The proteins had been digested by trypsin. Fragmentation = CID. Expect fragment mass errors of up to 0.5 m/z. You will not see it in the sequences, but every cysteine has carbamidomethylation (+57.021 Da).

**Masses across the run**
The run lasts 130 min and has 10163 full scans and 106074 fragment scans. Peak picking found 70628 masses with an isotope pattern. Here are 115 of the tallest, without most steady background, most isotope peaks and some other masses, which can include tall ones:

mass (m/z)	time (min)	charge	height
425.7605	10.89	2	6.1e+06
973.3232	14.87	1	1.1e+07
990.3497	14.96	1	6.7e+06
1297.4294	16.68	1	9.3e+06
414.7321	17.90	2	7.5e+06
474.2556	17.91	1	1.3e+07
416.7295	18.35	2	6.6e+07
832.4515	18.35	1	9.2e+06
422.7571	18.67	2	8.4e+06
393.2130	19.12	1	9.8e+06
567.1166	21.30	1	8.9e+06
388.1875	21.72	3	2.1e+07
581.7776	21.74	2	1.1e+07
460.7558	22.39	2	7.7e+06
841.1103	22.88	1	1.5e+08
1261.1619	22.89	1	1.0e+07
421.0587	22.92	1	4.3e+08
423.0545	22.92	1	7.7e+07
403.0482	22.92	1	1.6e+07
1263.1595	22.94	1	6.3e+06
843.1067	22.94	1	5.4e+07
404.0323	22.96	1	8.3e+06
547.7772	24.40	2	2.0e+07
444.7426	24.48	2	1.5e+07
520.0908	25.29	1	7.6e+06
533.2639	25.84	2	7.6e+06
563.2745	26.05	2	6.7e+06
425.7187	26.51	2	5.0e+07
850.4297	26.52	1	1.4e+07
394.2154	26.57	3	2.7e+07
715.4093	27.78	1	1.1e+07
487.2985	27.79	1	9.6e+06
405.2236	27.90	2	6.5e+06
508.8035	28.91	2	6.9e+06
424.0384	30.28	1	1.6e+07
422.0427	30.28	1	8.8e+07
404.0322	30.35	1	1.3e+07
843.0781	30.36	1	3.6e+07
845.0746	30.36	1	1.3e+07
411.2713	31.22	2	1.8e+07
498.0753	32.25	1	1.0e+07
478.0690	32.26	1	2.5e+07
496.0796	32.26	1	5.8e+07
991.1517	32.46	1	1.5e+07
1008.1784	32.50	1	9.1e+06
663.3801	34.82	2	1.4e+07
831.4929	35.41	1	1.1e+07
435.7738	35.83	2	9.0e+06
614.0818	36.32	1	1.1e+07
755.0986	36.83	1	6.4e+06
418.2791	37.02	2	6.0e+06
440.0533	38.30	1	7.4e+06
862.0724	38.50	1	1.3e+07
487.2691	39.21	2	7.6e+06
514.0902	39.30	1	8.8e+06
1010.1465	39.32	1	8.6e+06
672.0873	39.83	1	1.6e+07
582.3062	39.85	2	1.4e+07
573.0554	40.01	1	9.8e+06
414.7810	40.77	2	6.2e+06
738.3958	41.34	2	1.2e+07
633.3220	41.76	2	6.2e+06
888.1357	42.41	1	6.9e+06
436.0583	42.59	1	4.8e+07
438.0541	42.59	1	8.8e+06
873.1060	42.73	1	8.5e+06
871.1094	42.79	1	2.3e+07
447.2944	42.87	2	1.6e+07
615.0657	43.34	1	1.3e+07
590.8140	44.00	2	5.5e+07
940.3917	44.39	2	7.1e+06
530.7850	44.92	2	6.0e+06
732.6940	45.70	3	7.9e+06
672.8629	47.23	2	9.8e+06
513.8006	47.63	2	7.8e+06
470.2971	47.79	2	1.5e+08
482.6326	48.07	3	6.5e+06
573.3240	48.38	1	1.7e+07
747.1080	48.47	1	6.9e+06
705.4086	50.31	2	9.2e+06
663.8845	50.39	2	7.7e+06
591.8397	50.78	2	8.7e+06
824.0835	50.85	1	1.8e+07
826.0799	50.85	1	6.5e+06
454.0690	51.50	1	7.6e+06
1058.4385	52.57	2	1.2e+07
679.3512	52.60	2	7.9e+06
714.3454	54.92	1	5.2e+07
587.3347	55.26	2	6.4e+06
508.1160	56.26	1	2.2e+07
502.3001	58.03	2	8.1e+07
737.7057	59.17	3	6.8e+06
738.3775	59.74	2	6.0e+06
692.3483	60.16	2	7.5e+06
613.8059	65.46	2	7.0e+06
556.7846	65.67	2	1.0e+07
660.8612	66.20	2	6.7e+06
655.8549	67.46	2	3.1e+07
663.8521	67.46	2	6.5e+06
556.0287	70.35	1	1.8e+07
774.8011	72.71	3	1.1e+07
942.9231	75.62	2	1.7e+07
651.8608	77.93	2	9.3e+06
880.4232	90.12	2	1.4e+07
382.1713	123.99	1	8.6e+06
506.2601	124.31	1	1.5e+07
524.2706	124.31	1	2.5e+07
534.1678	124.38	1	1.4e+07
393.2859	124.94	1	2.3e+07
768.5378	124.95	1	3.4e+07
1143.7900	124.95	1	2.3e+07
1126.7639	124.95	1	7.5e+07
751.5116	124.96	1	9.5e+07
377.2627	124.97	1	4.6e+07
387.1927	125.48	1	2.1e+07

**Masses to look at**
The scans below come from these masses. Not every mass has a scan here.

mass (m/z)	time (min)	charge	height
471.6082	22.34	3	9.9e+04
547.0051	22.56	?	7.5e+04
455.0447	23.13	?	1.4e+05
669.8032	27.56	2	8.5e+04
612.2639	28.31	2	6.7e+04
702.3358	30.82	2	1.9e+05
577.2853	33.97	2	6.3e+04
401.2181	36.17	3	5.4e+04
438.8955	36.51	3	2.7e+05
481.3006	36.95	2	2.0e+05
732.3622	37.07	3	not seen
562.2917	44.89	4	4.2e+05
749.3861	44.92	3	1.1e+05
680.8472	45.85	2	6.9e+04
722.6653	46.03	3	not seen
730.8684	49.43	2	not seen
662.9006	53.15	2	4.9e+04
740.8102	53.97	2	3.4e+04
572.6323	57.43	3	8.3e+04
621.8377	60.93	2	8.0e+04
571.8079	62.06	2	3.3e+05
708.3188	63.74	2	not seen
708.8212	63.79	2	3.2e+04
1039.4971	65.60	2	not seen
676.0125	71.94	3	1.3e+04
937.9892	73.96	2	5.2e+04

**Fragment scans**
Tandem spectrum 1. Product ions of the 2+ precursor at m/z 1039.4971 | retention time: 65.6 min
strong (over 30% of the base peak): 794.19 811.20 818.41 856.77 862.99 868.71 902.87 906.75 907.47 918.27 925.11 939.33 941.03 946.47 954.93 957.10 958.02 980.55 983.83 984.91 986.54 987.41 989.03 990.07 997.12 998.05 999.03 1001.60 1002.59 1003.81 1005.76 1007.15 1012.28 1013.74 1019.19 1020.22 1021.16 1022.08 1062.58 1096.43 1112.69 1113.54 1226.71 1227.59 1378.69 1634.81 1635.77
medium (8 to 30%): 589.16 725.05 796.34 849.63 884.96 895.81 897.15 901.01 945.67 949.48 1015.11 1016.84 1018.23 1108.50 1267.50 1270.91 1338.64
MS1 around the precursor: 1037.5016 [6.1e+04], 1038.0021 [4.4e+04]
Peak identities: no assignments
Potential peptides: no reliable match

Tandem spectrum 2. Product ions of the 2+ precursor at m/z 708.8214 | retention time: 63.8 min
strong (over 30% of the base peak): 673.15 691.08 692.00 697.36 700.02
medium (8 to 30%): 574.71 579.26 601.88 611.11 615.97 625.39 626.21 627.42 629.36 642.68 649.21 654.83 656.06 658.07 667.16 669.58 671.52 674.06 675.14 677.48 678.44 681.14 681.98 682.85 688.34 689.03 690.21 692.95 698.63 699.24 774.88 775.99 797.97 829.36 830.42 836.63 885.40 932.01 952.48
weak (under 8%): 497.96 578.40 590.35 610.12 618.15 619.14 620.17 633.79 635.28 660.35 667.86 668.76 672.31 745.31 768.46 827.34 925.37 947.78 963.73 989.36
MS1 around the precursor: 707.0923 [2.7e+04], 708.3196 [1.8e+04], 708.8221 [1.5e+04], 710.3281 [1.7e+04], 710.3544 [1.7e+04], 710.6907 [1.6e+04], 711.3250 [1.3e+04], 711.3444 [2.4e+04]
Peak identities: y5 at 629.36; y7 +SL at 829.36; y8-H2O at 925.37; b8-NH3 at 827.34; prec-H2O++ at 699.24
Potential peptides:
  EDIDNSLGDYFK selected as M+1 (0.45)

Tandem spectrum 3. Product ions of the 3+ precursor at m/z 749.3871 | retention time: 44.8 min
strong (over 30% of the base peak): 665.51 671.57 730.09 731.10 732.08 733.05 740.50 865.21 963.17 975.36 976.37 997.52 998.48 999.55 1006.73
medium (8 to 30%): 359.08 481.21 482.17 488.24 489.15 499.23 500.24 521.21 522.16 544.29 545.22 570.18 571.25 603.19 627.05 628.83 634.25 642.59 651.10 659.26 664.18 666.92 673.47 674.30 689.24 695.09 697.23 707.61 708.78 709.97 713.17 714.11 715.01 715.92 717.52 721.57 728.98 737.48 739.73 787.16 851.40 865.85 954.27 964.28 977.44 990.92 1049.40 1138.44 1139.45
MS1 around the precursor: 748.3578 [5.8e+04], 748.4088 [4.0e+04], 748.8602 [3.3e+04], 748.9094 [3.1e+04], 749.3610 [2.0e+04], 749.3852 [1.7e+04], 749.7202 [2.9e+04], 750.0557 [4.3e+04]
Peak identities: y5 at 545.22; y6 +E at 674.30; y14+++ at 521.21; y16++ +PA at 865.21; y18++ +PV at 963.17; y18+++ at 642.59; y19++ +S at 1006.73; y19+++ at 671.57; b15++ at 787.16; b16++ +E at 851.40; b14-H2O++ at 721.57
Potential peptides:
  YASPVPAHVDHTAILEAPETK (0.90)

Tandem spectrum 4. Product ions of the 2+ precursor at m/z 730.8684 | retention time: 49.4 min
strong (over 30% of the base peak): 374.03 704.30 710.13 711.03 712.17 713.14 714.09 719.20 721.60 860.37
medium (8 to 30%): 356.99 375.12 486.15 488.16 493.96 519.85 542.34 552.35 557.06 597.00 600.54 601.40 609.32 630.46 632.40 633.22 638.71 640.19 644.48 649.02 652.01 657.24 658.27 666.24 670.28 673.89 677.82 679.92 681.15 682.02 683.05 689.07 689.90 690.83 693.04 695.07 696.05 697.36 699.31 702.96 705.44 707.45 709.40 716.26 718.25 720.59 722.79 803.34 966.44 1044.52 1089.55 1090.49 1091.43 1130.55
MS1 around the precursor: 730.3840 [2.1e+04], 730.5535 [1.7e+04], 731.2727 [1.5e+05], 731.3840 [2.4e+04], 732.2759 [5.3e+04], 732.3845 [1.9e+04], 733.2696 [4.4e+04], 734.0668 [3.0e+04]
Peak identities: y6 at 704.30; y7 +V at 803.34; y8 +G at 860.37; y10 +AI at 1044.52; b5 at 488.16; b6 +I at 601.40; b7 +G at 658.27; b11 at 1130.55; prec-H2O++ at 721.60; y6 13C at 705.44
Potential peptides:
  TAIMAIGVDEEPSK (0.90)

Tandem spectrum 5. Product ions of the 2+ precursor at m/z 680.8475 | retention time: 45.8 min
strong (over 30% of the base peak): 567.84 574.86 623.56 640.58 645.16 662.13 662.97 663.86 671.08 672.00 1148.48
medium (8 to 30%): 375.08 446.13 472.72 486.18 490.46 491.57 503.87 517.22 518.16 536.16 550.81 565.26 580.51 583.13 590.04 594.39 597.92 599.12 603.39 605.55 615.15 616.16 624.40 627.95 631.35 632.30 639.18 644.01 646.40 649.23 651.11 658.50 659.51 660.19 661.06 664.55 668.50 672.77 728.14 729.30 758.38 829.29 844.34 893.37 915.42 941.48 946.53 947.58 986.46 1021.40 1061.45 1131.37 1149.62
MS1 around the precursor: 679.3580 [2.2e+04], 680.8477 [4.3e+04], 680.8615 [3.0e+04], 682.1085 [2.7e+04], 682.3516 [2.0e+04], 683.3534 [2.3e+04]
Peak identities: y3 +AER at 375.08; y4 +A at 446.13; y5 +A at 517.22; y6 +Q at 645.16; y7 +L at 758.38; y9 +GM at 946.53; y10 +D at 1061.45; y11 +S at 1148.48; y11++ at 574.86; b8 at 844.34; b9 +A at 915.42; b10 +A at 986.46; prec-H2O++ at 672.00; y5 13C at 518.16; y9 13C at 947.58; y11 13C at 1149.62
Potential peptides:
  IVSDGMLQAAAER (0.99)

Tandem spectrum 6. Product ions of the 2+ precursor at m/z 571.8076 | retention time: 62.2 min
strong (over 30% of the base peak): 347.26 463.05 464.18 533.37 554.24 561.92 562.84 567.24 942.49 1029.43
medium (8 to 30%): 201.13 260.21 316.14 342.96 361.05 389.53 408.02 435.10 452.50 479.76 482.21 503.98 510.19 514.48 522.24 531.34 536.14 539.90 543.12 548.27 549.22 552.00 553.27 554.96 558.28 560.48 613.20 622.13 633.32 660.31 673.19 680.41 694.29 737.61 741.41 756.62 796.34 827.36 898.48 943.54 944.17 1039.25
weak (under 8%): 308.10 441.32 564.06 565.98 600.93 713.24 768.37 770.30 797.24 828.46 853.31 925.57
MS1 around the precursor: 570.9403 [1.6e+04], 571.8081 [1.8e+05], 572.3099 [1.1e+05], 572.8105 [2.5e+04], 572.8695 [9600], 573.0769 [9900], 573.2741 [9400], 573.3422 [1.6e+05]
Peak identities: y2 +LK at 260.21; y3 +S at 347.26; y4 +Y at 510.19; y5 +G at 567.24; y6 +L at 680.41; y7 +F at 827.36; y8 +D at 942.49; y9 +S at 1029.43; b2 +LS at 201.13; b3 +D at 316.14; b4 +F at 463.05; b6 +LG at 633.32; b7 +Y at 796.34; y8-NH3 at 925.57; b5-H2O at 558.28; a4 at 435.10; a7 at 768.37; prec-H2O++ at 562.84; b7 13C at 797.24; y7 13C at 828.46; y8 13C at 943.54
Potential peptides:
  LSDFLGYSLK (0.99)

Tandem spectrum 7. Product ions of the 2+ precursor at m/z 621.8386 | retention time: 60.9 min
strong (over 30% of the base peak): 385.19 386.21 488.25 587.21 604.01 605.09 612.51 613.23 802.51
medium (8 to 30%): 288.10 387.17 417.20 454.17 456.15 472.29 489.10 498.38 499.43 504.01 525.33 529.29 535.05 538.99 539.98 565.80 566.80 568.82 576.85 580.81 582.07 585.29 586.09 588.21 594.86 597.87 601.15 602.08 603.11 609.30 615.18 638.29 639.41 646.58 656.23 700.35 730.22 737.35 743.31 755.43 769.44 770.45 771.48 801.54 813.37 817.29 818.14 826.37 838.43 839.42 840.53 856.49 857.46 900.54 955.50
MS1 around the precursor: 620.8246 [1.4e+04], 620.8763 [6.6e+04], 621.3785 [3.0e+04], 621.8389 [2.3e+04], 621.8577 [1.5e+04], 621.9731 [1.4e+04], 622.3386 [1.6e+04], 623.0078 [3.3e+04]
Peak identities: y2 +LR at 288.10; y3 +E at 417.20; y4 +A at 488.25; y5 +V at 587.21; y6 +L at 700.35; y7 +A at 771.48; y8 +E at 900.54; b5 at 472.29; b7 +AL at 656.23; b8 +V at 755.43; b9 +A at 826.37; b10 +E at 955.50; b5-H2O at 454.17; b7-H2O at 638.29; b8-H2O at 737.35; prec-H2O++ at 612.51; y4 13C at 489.10; y5 13C at 588.21; b7-H2O 13C at 639.41
Potential peptides:
  EAAAEALVAELR (0.99)

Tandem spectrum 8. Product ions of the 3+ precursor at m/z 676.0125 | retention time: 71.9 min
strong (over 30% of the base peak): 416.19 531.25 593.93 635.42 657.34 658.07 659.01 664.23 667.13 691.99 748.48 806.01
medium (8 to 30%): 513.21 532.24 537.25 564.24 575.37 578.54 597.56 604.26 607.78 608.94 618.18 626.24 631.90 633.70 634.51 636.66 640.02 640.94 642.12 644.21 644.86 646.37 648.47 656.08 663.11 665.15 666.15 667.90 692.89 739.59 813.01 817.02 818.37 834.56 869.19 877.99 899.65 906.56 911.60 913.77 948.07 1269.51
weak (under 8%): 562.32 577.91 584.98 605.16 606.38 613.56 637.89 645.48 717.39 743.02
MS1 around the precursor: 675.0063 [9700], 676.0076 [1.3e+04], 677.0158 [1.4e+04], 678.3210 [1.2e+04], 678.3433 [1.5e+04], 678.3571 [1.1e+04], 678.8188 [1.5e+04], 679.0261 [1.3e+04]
Peak identities: y4 at 416.19; y5 +D at 531.25; y6 +L at 644.21; b11 at 1269.51; b11++ at 635.42; b12++ +L at 691.99; b13++ +L at 748.48; b14++ +D at 806.01; b15++ +G at 834.56; b16++ +S at 877.99; y5-H2O at 513.21; y13++ or b13-H2O++ at 739.59; y5 13C at 532.24
Potential peptides:
  DAAYQIIHDELLLDGSPR (0.99)

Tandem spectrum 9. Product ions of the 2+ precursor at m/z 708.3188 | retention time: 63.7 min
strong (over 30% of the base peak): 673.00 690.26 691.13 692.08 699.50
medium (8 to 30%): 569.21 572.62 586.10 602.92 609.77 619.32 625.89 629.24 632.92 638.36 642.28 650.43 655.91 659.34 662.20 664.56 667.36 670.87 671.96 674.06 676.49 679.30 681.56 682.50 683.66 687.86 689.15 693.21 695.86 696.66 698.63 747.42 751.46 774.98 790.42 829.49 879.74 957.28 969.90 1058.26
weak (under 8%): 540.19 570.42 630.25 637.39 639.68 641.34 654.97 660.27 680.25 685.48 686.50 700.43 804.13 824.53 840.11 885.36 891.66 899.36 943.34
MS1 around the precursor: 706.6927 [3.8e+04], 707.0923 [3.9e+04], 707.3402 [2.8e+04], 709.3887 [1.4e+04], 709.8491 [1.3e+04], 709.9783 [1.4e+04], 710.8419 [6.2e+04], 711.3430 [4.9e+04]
Peak identities: y5 at 629.24; y7 +SL at 829.49; y8 +N at 943.34; y9 +D at 1058.26; b5-H2O at 569.21; prec-H2O++ at 699.50; y5 13C at 630.25
Potential peptides:
  EDIDNSLGDYFK (0.90)

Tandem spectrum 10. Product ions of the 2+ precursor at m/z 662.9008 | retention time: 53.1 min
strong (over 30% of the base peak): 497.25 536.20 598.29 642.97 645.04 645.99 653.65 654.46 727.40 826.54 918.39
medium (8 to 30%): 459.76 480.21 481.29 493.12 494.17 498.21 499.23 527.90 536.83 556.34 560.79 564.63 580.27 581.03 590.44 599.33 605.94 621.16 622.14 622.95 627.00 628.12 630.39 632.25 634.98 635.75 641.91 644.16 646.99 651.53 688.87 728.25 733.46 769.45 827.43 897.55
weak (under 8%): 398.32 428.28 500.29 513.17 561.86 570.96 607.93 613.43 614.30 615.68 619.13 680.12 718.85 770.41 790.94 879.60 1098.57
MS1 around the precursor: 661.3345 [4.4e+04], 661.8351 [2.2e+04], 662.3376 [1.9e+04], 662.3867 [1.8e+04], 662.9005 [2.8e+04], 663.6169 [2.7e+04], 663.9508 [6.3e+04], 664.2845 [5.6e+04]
Peak identities: y6 at 630.39; y7 +P at 727.40; y8 +V at 826.54; y9 +A at 897.55; y12++ +AAT at 570.96; b6 at 499.23; b7 +V at 598.29; y6-NH3 at 613.43; b7-H2O at 580.27; prec-H2O++ at 653.65; b6 13C at 500.29; b7 13C at 599.33; y7 13C at 728.25; y8 13C at 827.43
Potential peptides:
  ALAATAVPAIVTAR (0.99)

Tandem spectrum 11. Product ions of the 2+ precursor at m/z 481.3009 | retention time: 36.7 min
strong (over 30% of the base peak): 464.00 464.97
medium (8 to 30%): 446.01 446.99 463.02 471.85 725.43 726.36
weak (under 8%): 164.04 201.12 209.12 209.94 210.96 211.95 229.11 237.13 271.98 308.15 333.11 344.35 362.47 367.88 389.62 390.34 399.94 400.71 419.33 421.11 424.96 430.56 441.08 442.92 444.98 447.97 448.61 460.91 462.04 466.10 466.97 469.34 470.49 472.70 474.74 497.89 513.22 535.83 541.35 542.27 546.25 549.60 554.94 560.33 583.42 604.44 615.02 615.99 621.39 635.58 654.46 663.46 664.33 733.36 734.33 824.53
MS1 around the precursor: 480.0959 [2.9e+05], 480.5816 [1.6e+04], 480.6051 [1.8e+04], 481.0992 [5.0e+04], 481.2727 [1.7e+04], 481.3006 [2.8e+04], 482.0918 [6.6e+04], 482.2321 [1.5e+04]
Peak identities: y5 at 541.35; y6 +L at 654.46; y7 +A at 725.43; y8 +V at 824.53; b2 +HV at 237.13; a2 at 209.12; y7 13C at 726.36
Potential peptides:
  HVALPGLVR (0.90)

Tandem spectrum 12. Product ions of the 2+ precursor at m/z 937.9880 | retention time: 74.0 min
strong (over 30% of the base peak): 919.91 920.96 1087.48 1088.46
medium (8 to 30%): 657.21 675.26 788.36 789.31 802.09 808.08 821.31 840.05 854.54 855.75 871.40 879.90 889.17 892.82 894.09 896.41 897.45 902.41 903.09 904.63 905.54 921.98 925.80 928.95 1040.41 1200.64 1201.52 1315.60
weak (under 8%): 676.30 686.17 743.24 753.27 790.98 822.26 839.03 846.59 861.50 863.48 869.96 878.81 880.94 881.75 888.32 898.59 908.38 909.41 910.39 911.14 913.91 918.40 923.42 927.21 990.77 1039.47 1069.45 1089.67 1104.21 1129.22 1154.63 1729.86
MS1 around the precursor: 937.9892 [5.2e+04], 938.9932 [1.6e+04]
Peak identities: y8 at 861.50; y10 +PE at 1087.48; y11 +L at 1200.64; y12 +D at 1315.60; y14++ +GL at 743.24; y15++ +E at 808.08; b7 at 788.36; y10-H2O at 1069.45; b6-H2O at 657.21; b6 or y6 at 675.26; prec-H2O++ at 928.95; b7 13C at 789.31; y10 13C at 1088.46; y11 13C at 1201.52
Potential peptides:
  FIEGLDLPEDAQSSLLK (0.99)

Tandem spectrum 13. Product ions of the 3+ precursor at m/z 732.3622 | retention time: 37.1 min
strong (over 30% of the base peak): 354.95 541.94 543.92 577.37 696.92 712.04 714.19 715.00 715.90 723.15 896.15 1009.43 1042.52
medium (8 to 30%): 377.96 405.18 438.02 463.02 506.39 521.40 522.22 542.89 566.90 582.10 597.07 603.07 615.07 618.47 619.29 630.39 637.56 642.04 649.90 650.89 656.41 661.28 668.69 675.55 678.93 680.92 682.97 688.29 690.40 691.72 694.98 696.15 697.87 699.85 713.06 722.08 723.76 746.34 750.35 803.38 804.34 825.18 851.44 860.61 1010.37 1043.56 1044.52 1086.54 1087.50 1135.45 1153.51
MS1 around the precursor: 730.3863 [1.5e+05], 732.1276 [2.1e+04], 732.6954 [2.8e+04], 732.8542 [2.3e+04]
Peak identities: y3 +EEK at 405.18; y6 +AAA at 618.47; y8 +GA at 746.34; y9 +G at 803.38; y12 +PAA at 1042.52; b9 at 630.39; b14++ at 506.39; b15++ +A at 541.94; b16 +A at 1153.51; b16++ at 577.37; b18++ +PA at 661.28; b19++ +A at 696.92; b23++ at 825.18; b24++ +A at 860.61; b25++ +A at 896.15; b12-H2O or b24-H2O++ at 851.44; y9 13C at 804.34; y12 13C at 1043.56
Potential peptides:
  SVGSGGGGAPAAAAAAPAAGGAAAAEEK (0.90)

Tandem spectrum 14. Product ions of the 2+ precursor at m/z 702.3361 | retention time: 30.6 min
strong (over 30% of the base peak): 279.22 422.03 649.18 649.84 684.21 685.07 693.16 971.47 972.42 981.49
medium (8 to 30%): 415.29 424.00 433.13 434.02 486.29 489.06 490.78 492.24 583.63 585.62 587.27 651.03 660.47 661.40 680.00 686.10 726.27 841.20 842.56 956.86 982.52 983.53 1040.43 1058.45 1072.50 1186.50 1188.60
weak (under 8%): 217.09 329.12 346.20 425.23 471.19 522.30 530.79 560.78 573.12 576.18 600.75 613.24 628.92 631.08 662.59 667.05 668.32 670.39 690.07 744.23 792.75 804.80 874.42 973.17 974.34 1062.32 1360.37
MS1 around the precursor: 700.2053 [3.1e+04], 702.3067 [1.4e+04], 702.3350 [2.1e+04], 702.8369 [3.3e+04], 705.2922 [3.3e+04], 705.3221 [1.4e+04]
Peak identities: y3 +QAK at 346.20; y5 +QV at 573.12; y6 +S at 660.47; y8 +DV at 874.42; y9 +P at 971.47; y9++ at 486.29; y10 +T at 1072.50; b2 +TD at 217.09; b4 +DT at 433.13; b7 +PDV at 744.23; b10 +SQV at 1058.45; b11 +Q at 1186.50; y3-NH3 at 329.12; b4-H2O at 415.29; b7-H2O at 726.27; b10-H2O at 1040.43; prec-H2O++ at 693.16; b4 13C at 434.02; y6 13C at 661.40; y9 13C at 972.42
Potential peptides:
  TDDTPDVSQVQAK (0.99)

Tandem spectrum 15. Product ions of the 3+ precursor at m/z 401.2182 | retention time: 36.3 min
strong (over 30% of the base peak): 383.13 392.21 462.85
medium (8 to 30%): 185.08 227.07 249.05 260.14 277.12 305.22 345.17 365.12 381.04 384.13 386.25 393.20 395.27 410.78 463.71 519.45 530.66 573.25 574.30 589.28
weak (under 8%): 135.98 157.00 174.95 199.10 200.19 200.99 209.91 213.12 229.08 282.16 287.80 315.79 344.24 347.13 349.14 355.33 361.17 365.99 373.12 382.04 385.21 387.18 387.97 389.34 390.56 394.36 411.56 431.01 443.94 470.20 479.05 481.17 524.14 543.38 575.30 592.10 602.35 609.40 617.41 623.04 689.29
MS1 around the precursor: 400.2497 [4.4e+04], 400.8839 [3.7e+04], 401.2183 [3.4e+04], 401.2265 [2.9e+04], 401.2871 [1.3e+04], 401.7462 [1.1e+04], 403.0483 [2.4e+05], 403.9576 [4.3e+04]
Peak identities: y5 at 609.40; y5++ at 305.22; y8++ +DSI at 462.85; y9++ +I at 519.45; b2 +YI at 277.12; b3 +D at 392.21; b6 +SIP at 689.29; b6++ at 345.17; b5-H2O at 574.30; a2 at 249.05; prec-H2O+++ at 395.27; b3 13C at 393.20; b5-H2O 13C at 575.30
Potential peptides:
  YIDSIPISHR selected as M+1 (0.99)

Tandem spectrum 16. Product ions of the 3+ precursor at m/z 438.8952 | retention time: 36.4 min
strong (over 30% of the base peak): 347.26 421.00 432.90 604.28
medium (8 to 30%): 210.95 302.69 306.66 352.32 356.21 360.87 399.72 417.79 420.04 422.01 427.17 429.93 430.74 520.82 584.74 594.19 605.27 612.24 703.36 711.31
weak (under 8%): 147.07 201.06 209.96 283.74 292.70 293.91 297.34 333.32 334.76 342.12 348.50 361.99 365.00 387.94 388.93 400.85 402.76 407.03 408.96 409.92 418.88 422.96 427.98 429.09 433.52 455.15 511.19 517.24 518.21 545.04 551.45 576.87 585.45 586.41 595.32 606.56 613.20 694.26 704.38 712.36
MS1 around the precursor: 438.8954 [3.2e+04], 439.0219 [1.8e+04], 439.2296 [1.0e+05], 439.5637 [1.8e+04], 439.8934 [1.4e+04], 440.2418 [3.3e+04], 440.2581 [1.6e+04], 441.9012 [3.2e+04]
Peak identities: y1 +K at 147.07; y4 +ELQ at 517.24; y5 +S at 604.28; y5++ at 302.69; y6 +V at 703.36; y6++ at 352.32; y7++ +T at 402.76; b4 at 511.19; b5 +T at 612.24; b5++ at 306.66; b6 +V at 711.31; b6++ at 356.21; b7++ +S at 399.72; b9++ +EL at 520.82; b10++ +Q at 584.74; b6-H2O++ at 347.26; prec-H2O+++ at 432.90; y5 13C at 605.27; b5 13C at 613.20; y6 13C at 704.38; b6 13C at 712.36
Potential peptides:
  HIEMTVSELQK (0.99)

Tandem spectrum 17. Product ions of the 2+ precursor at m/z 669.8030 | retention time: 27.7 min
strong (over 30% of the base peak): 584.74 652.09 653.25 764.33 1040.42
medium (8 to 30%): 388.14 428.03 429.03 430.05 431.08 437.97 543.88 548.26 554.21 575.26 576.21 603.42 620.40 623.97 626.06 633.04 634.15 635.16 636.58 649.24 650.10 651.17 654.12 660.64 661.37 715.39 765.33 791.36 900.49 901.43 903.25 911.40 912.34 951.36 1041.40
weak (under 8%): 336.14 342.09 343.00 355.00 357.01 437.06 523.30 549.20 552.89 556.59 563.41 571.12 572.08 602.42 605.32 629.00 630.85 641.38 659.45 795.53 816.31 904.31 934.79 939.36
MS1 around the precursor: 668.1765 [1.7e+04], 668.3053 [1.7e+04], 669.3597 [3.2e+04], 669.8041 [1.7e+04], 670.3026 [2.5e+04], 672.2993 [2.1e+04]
Peak identities: y4 at 388.14; y5 +C at 548.26; y7 +SE at 764.33; y8 +F at 911.40; y9 +E at 1040.42; y10++ +Q at 584.74; y11++ +A at 620.40; b5 at 575.26; b7 +SE at 791.36; b8 +C at 951.36; prec-H2O++ at 660.64; y5 13C at 549.20; y7 13C at 765.33; y8 13C at 912.34; y9 13C at 1041.40
Potential peptides:
  VAQEFSECPSGK (0.99)

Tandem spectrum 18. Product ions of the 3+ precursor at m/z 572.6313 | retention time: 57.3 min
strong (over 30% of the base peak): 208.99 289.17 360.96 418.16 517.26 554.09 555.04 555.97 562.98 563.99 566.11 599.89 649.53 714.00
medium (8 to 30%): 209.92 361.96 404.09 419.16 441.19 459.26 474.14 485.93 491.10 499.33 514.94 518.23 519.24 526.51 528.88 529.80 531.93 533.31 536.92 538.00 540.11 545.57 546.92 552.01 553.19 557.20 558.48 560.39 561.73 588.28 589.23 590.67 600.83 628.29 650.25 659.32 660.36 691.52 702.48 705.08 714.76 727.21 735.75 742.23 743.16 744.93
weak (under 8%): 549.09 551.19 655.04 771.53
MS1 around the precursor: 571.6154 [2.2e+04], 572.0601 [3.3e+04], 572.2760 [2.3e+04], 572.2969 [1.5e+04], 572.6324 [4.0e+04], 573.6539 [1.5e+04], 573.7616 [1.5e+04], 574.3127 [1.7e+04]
Peak identities: y3 +GGR at 289.17; y4 +E at 418.16; y5 +V at 517.26; y6 +A at 588.28; y7 +A at 659.32; b10++ at 528.88; b12++ +AA at 599.89; b13++ +V at 649.53; b14++ +E at 714.00; b4-NH3 at 441.19; y4 13C at 419.16; y5 13C at 518.23; y6 13C at 589.23
Potential peptides:
  KLESLPADMAAAVEGGR selected as M+1 (0.85)

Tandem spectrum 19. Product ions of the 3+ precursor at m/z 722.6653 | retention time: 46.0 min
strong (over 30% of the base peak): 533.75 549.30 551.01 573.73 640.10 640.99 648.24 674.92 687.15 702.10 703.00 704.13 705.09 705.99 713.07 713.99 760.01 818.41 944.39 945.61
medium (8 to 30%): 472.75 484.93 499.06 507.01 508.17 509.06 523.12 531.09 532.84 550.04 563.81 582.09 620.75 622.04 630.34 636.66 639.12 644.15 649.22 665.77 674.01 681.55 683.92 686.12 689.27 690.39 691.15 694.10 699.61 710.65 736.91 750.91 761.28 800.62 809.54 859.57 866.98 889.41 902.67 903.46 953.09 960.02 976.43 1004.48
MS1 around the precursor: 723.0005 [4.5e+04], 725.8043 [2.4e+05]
Peak identities: y5 at 549.30; y6 +V at 648.24; y7 +L at 761.28; y8 +G at 818.41; y9 +A at 889.41; y10 +D at 1004.48; b10 at 976.43; b14++ at 674.92; b16++ +GL at 760.01; b17++ +V at 809.54; b18++ +D at 866.98; b20++ +AD at 960.02; y6-H2O or b13-H2O++ at 630.34; y6 13C at 649.22
Potential peptides:
  FDVGGKEDGAGEDAGLVDADTK (0.90)

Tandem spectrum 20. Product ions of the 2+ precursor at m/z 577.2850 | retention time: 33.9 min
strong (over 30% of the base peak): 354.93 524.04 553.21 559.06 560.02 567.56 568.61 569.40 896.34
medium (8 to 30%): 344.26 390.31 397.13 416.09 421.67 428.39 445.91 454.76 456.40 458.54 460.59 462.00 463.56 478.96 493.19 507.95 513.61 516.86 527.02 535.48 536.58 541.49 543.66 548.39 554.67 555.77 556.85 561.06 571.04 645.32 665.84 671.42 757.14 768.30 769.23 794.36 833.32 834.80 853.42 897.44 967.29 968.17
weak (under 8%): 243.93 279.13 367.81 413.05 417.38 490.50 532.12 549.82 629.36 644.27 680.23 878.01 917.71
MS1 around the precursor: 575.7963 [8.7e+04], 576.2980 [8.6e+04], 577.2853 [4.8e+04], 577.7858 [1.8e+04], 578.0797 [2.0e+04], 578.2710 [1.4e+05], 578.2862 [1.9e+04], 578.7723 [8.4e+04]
Peak identities: y3 +SYK at 397.13; y7 at 768.30; y8 +Q at 896.34; y9 +A at 967.29; b6 at 644.27; b7 +I at 757.14; y4-NH3 at 493.19; prec-H2O++ at 568.61; y8 13C at 897.44
Potential peptides:
  WAQNSGISYK (0.98)

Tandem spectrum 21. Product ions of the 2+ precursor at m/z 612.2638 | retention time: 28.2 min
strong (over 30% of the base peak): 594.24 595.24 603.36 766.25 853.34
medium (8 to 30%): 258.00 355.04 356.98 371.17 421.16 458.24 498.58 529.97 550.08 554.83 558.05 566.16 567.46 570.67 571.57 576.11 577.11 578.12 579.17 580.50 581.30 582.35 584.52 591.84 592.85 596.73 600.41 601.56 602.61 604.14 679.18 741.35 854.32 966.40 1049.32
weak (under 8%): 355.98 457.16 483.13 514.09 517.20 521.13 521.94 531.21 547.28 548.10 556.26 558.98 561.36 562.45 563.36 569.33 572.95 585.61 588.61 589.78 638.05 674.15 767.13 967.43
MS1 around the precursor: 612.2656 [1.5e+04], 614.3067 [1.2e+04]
Peak identities: y3 +MDR at 421.16; y4 +E at 550.08; y5 +E at 679.18; y6 +S at 766.25; y7 +S at 853.34; y8 +L at 966.40; y9++ +E at 548.10; b3 +AGE at 258.00; b4 +L at 371.17; b5 +S at 458.24; b7 +SE at 674.15; b10 +EMD at 1049.32; a6 at 517.20; prec-H2O++ at 603.36; y6 13C at 767.13; y7 13C at 854.32; y8 13C at 967.43
Potential peptides:
  AGELSSEEMDR (0.99)

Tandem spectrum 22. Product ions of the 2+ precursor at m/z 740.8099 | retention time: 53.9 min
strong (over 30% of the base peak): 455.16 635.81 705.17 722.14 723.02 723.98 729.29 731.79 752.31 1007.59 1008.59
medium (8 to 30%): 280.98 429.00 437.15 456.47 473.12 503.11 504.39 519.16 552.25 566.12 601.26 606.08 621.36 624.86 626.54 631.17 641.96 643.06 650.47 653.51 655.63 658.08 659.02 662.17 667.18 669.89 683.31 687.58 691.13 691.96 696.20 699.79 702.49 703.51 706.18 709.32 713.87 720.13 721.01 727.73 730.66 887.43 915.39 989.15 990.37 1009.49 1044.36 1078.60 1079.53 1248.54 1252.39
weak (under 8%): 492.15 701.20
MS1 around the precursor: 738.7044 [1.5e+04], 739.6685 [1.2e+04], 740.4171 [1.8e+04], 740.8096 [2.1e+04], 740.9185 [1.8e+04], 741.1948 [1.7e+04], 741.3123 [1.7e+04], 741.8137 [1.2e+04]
Peak identities: y4 at 492.15; y6 +PY at 752.31; y7 +Y at 915.39; y8 +E at 1044.36; y10++ +PE at 635.81; b4 at 437.15; b5 +E at 566.12; b6 +Y at 729.29; a6 at 701.20; prec-H2O++ at 731.79
Potential peptides:
  (pyro)-QVPEEYPYKDDD (0.80)

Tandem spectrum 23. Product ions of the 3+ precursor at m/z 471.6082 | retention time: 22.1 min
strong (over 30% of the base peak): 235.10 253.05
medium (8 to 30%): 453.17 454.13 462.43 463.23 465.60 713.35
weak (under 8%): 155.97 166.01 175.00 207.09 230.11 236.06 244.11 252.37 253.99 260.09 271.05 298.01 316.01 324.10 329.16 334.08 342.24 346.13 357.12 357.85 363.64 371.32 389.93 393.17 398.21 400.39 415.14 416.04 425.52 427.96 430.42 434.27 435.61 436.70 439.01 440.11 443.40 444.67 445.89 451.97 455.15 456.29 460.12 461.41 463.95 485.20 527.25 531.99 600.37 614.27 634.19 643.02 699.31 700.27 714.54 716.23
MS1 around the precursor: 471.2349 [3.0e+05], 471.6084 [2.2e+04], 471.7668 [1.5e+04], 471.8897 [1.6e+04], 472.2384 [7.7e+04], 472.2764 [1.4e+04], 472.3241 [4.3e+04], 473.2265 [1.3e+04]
Peak identities: y2 +PK at 244.11; y11++ at 643.02; b6 at 699.31; b4-H2O at 453.17; prec-H2O+++ at 465.60; b6 13C at 700.27
Potential peptides:
  KVNEIDTQLKPK (0.70)

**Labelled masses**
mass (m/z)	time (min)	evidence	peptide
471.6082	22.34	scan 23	KVNEIDTQLKPK (uncertain)
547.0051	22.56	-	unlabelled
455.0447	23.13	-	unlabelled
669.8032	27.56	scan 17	VAQEFSECPSGK
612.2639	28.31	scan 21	AGELSSEEMDR
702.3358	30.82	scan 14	TDDTPDVSQVQAK
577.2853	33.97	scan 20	WAQNSGISYK
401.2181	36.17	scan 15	YIDSIPISHR selected as M+1
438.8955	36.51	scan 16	HIEMTVSELQK
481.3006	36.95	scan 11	HVALPGLVR
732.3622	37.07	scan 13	SVGSGGGGAPAAAAAAPAAGGAAAAEEK
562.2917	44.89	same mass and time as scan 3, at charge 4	YASPVPAHVDHTAILEAPETK
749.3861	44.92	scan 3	YASPVPAHVDHTAILEAPETK
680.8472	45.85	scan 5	IVSDGMLQAAAER
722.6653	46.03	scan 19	FDVGGKEDGAGEDAGLVDADTK
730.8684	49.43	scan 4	TAIMAIGVDEEPSK
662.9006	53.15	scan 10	ALAATAVPAIVTAR
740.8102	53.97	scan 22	(pyro)-QVPEEYPYKDDD (uncertain)
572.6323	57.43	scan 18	KLESLPADMAAAVEGGR selected as M+1
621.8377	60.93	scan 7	EAAAEALVAELR
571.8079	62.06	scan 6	LSDFLGYSLK
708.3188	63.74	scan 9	EDIDNSLGDYFK
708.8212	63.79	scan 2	EDIDNSLGDYFK selected as M+1 (only a guess)
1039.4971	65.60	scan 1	unlabelled
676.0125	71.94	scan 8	DAAYQIIHDELLLDGSPR
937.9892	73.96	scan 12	FIEGLDLPEDAQSSLLK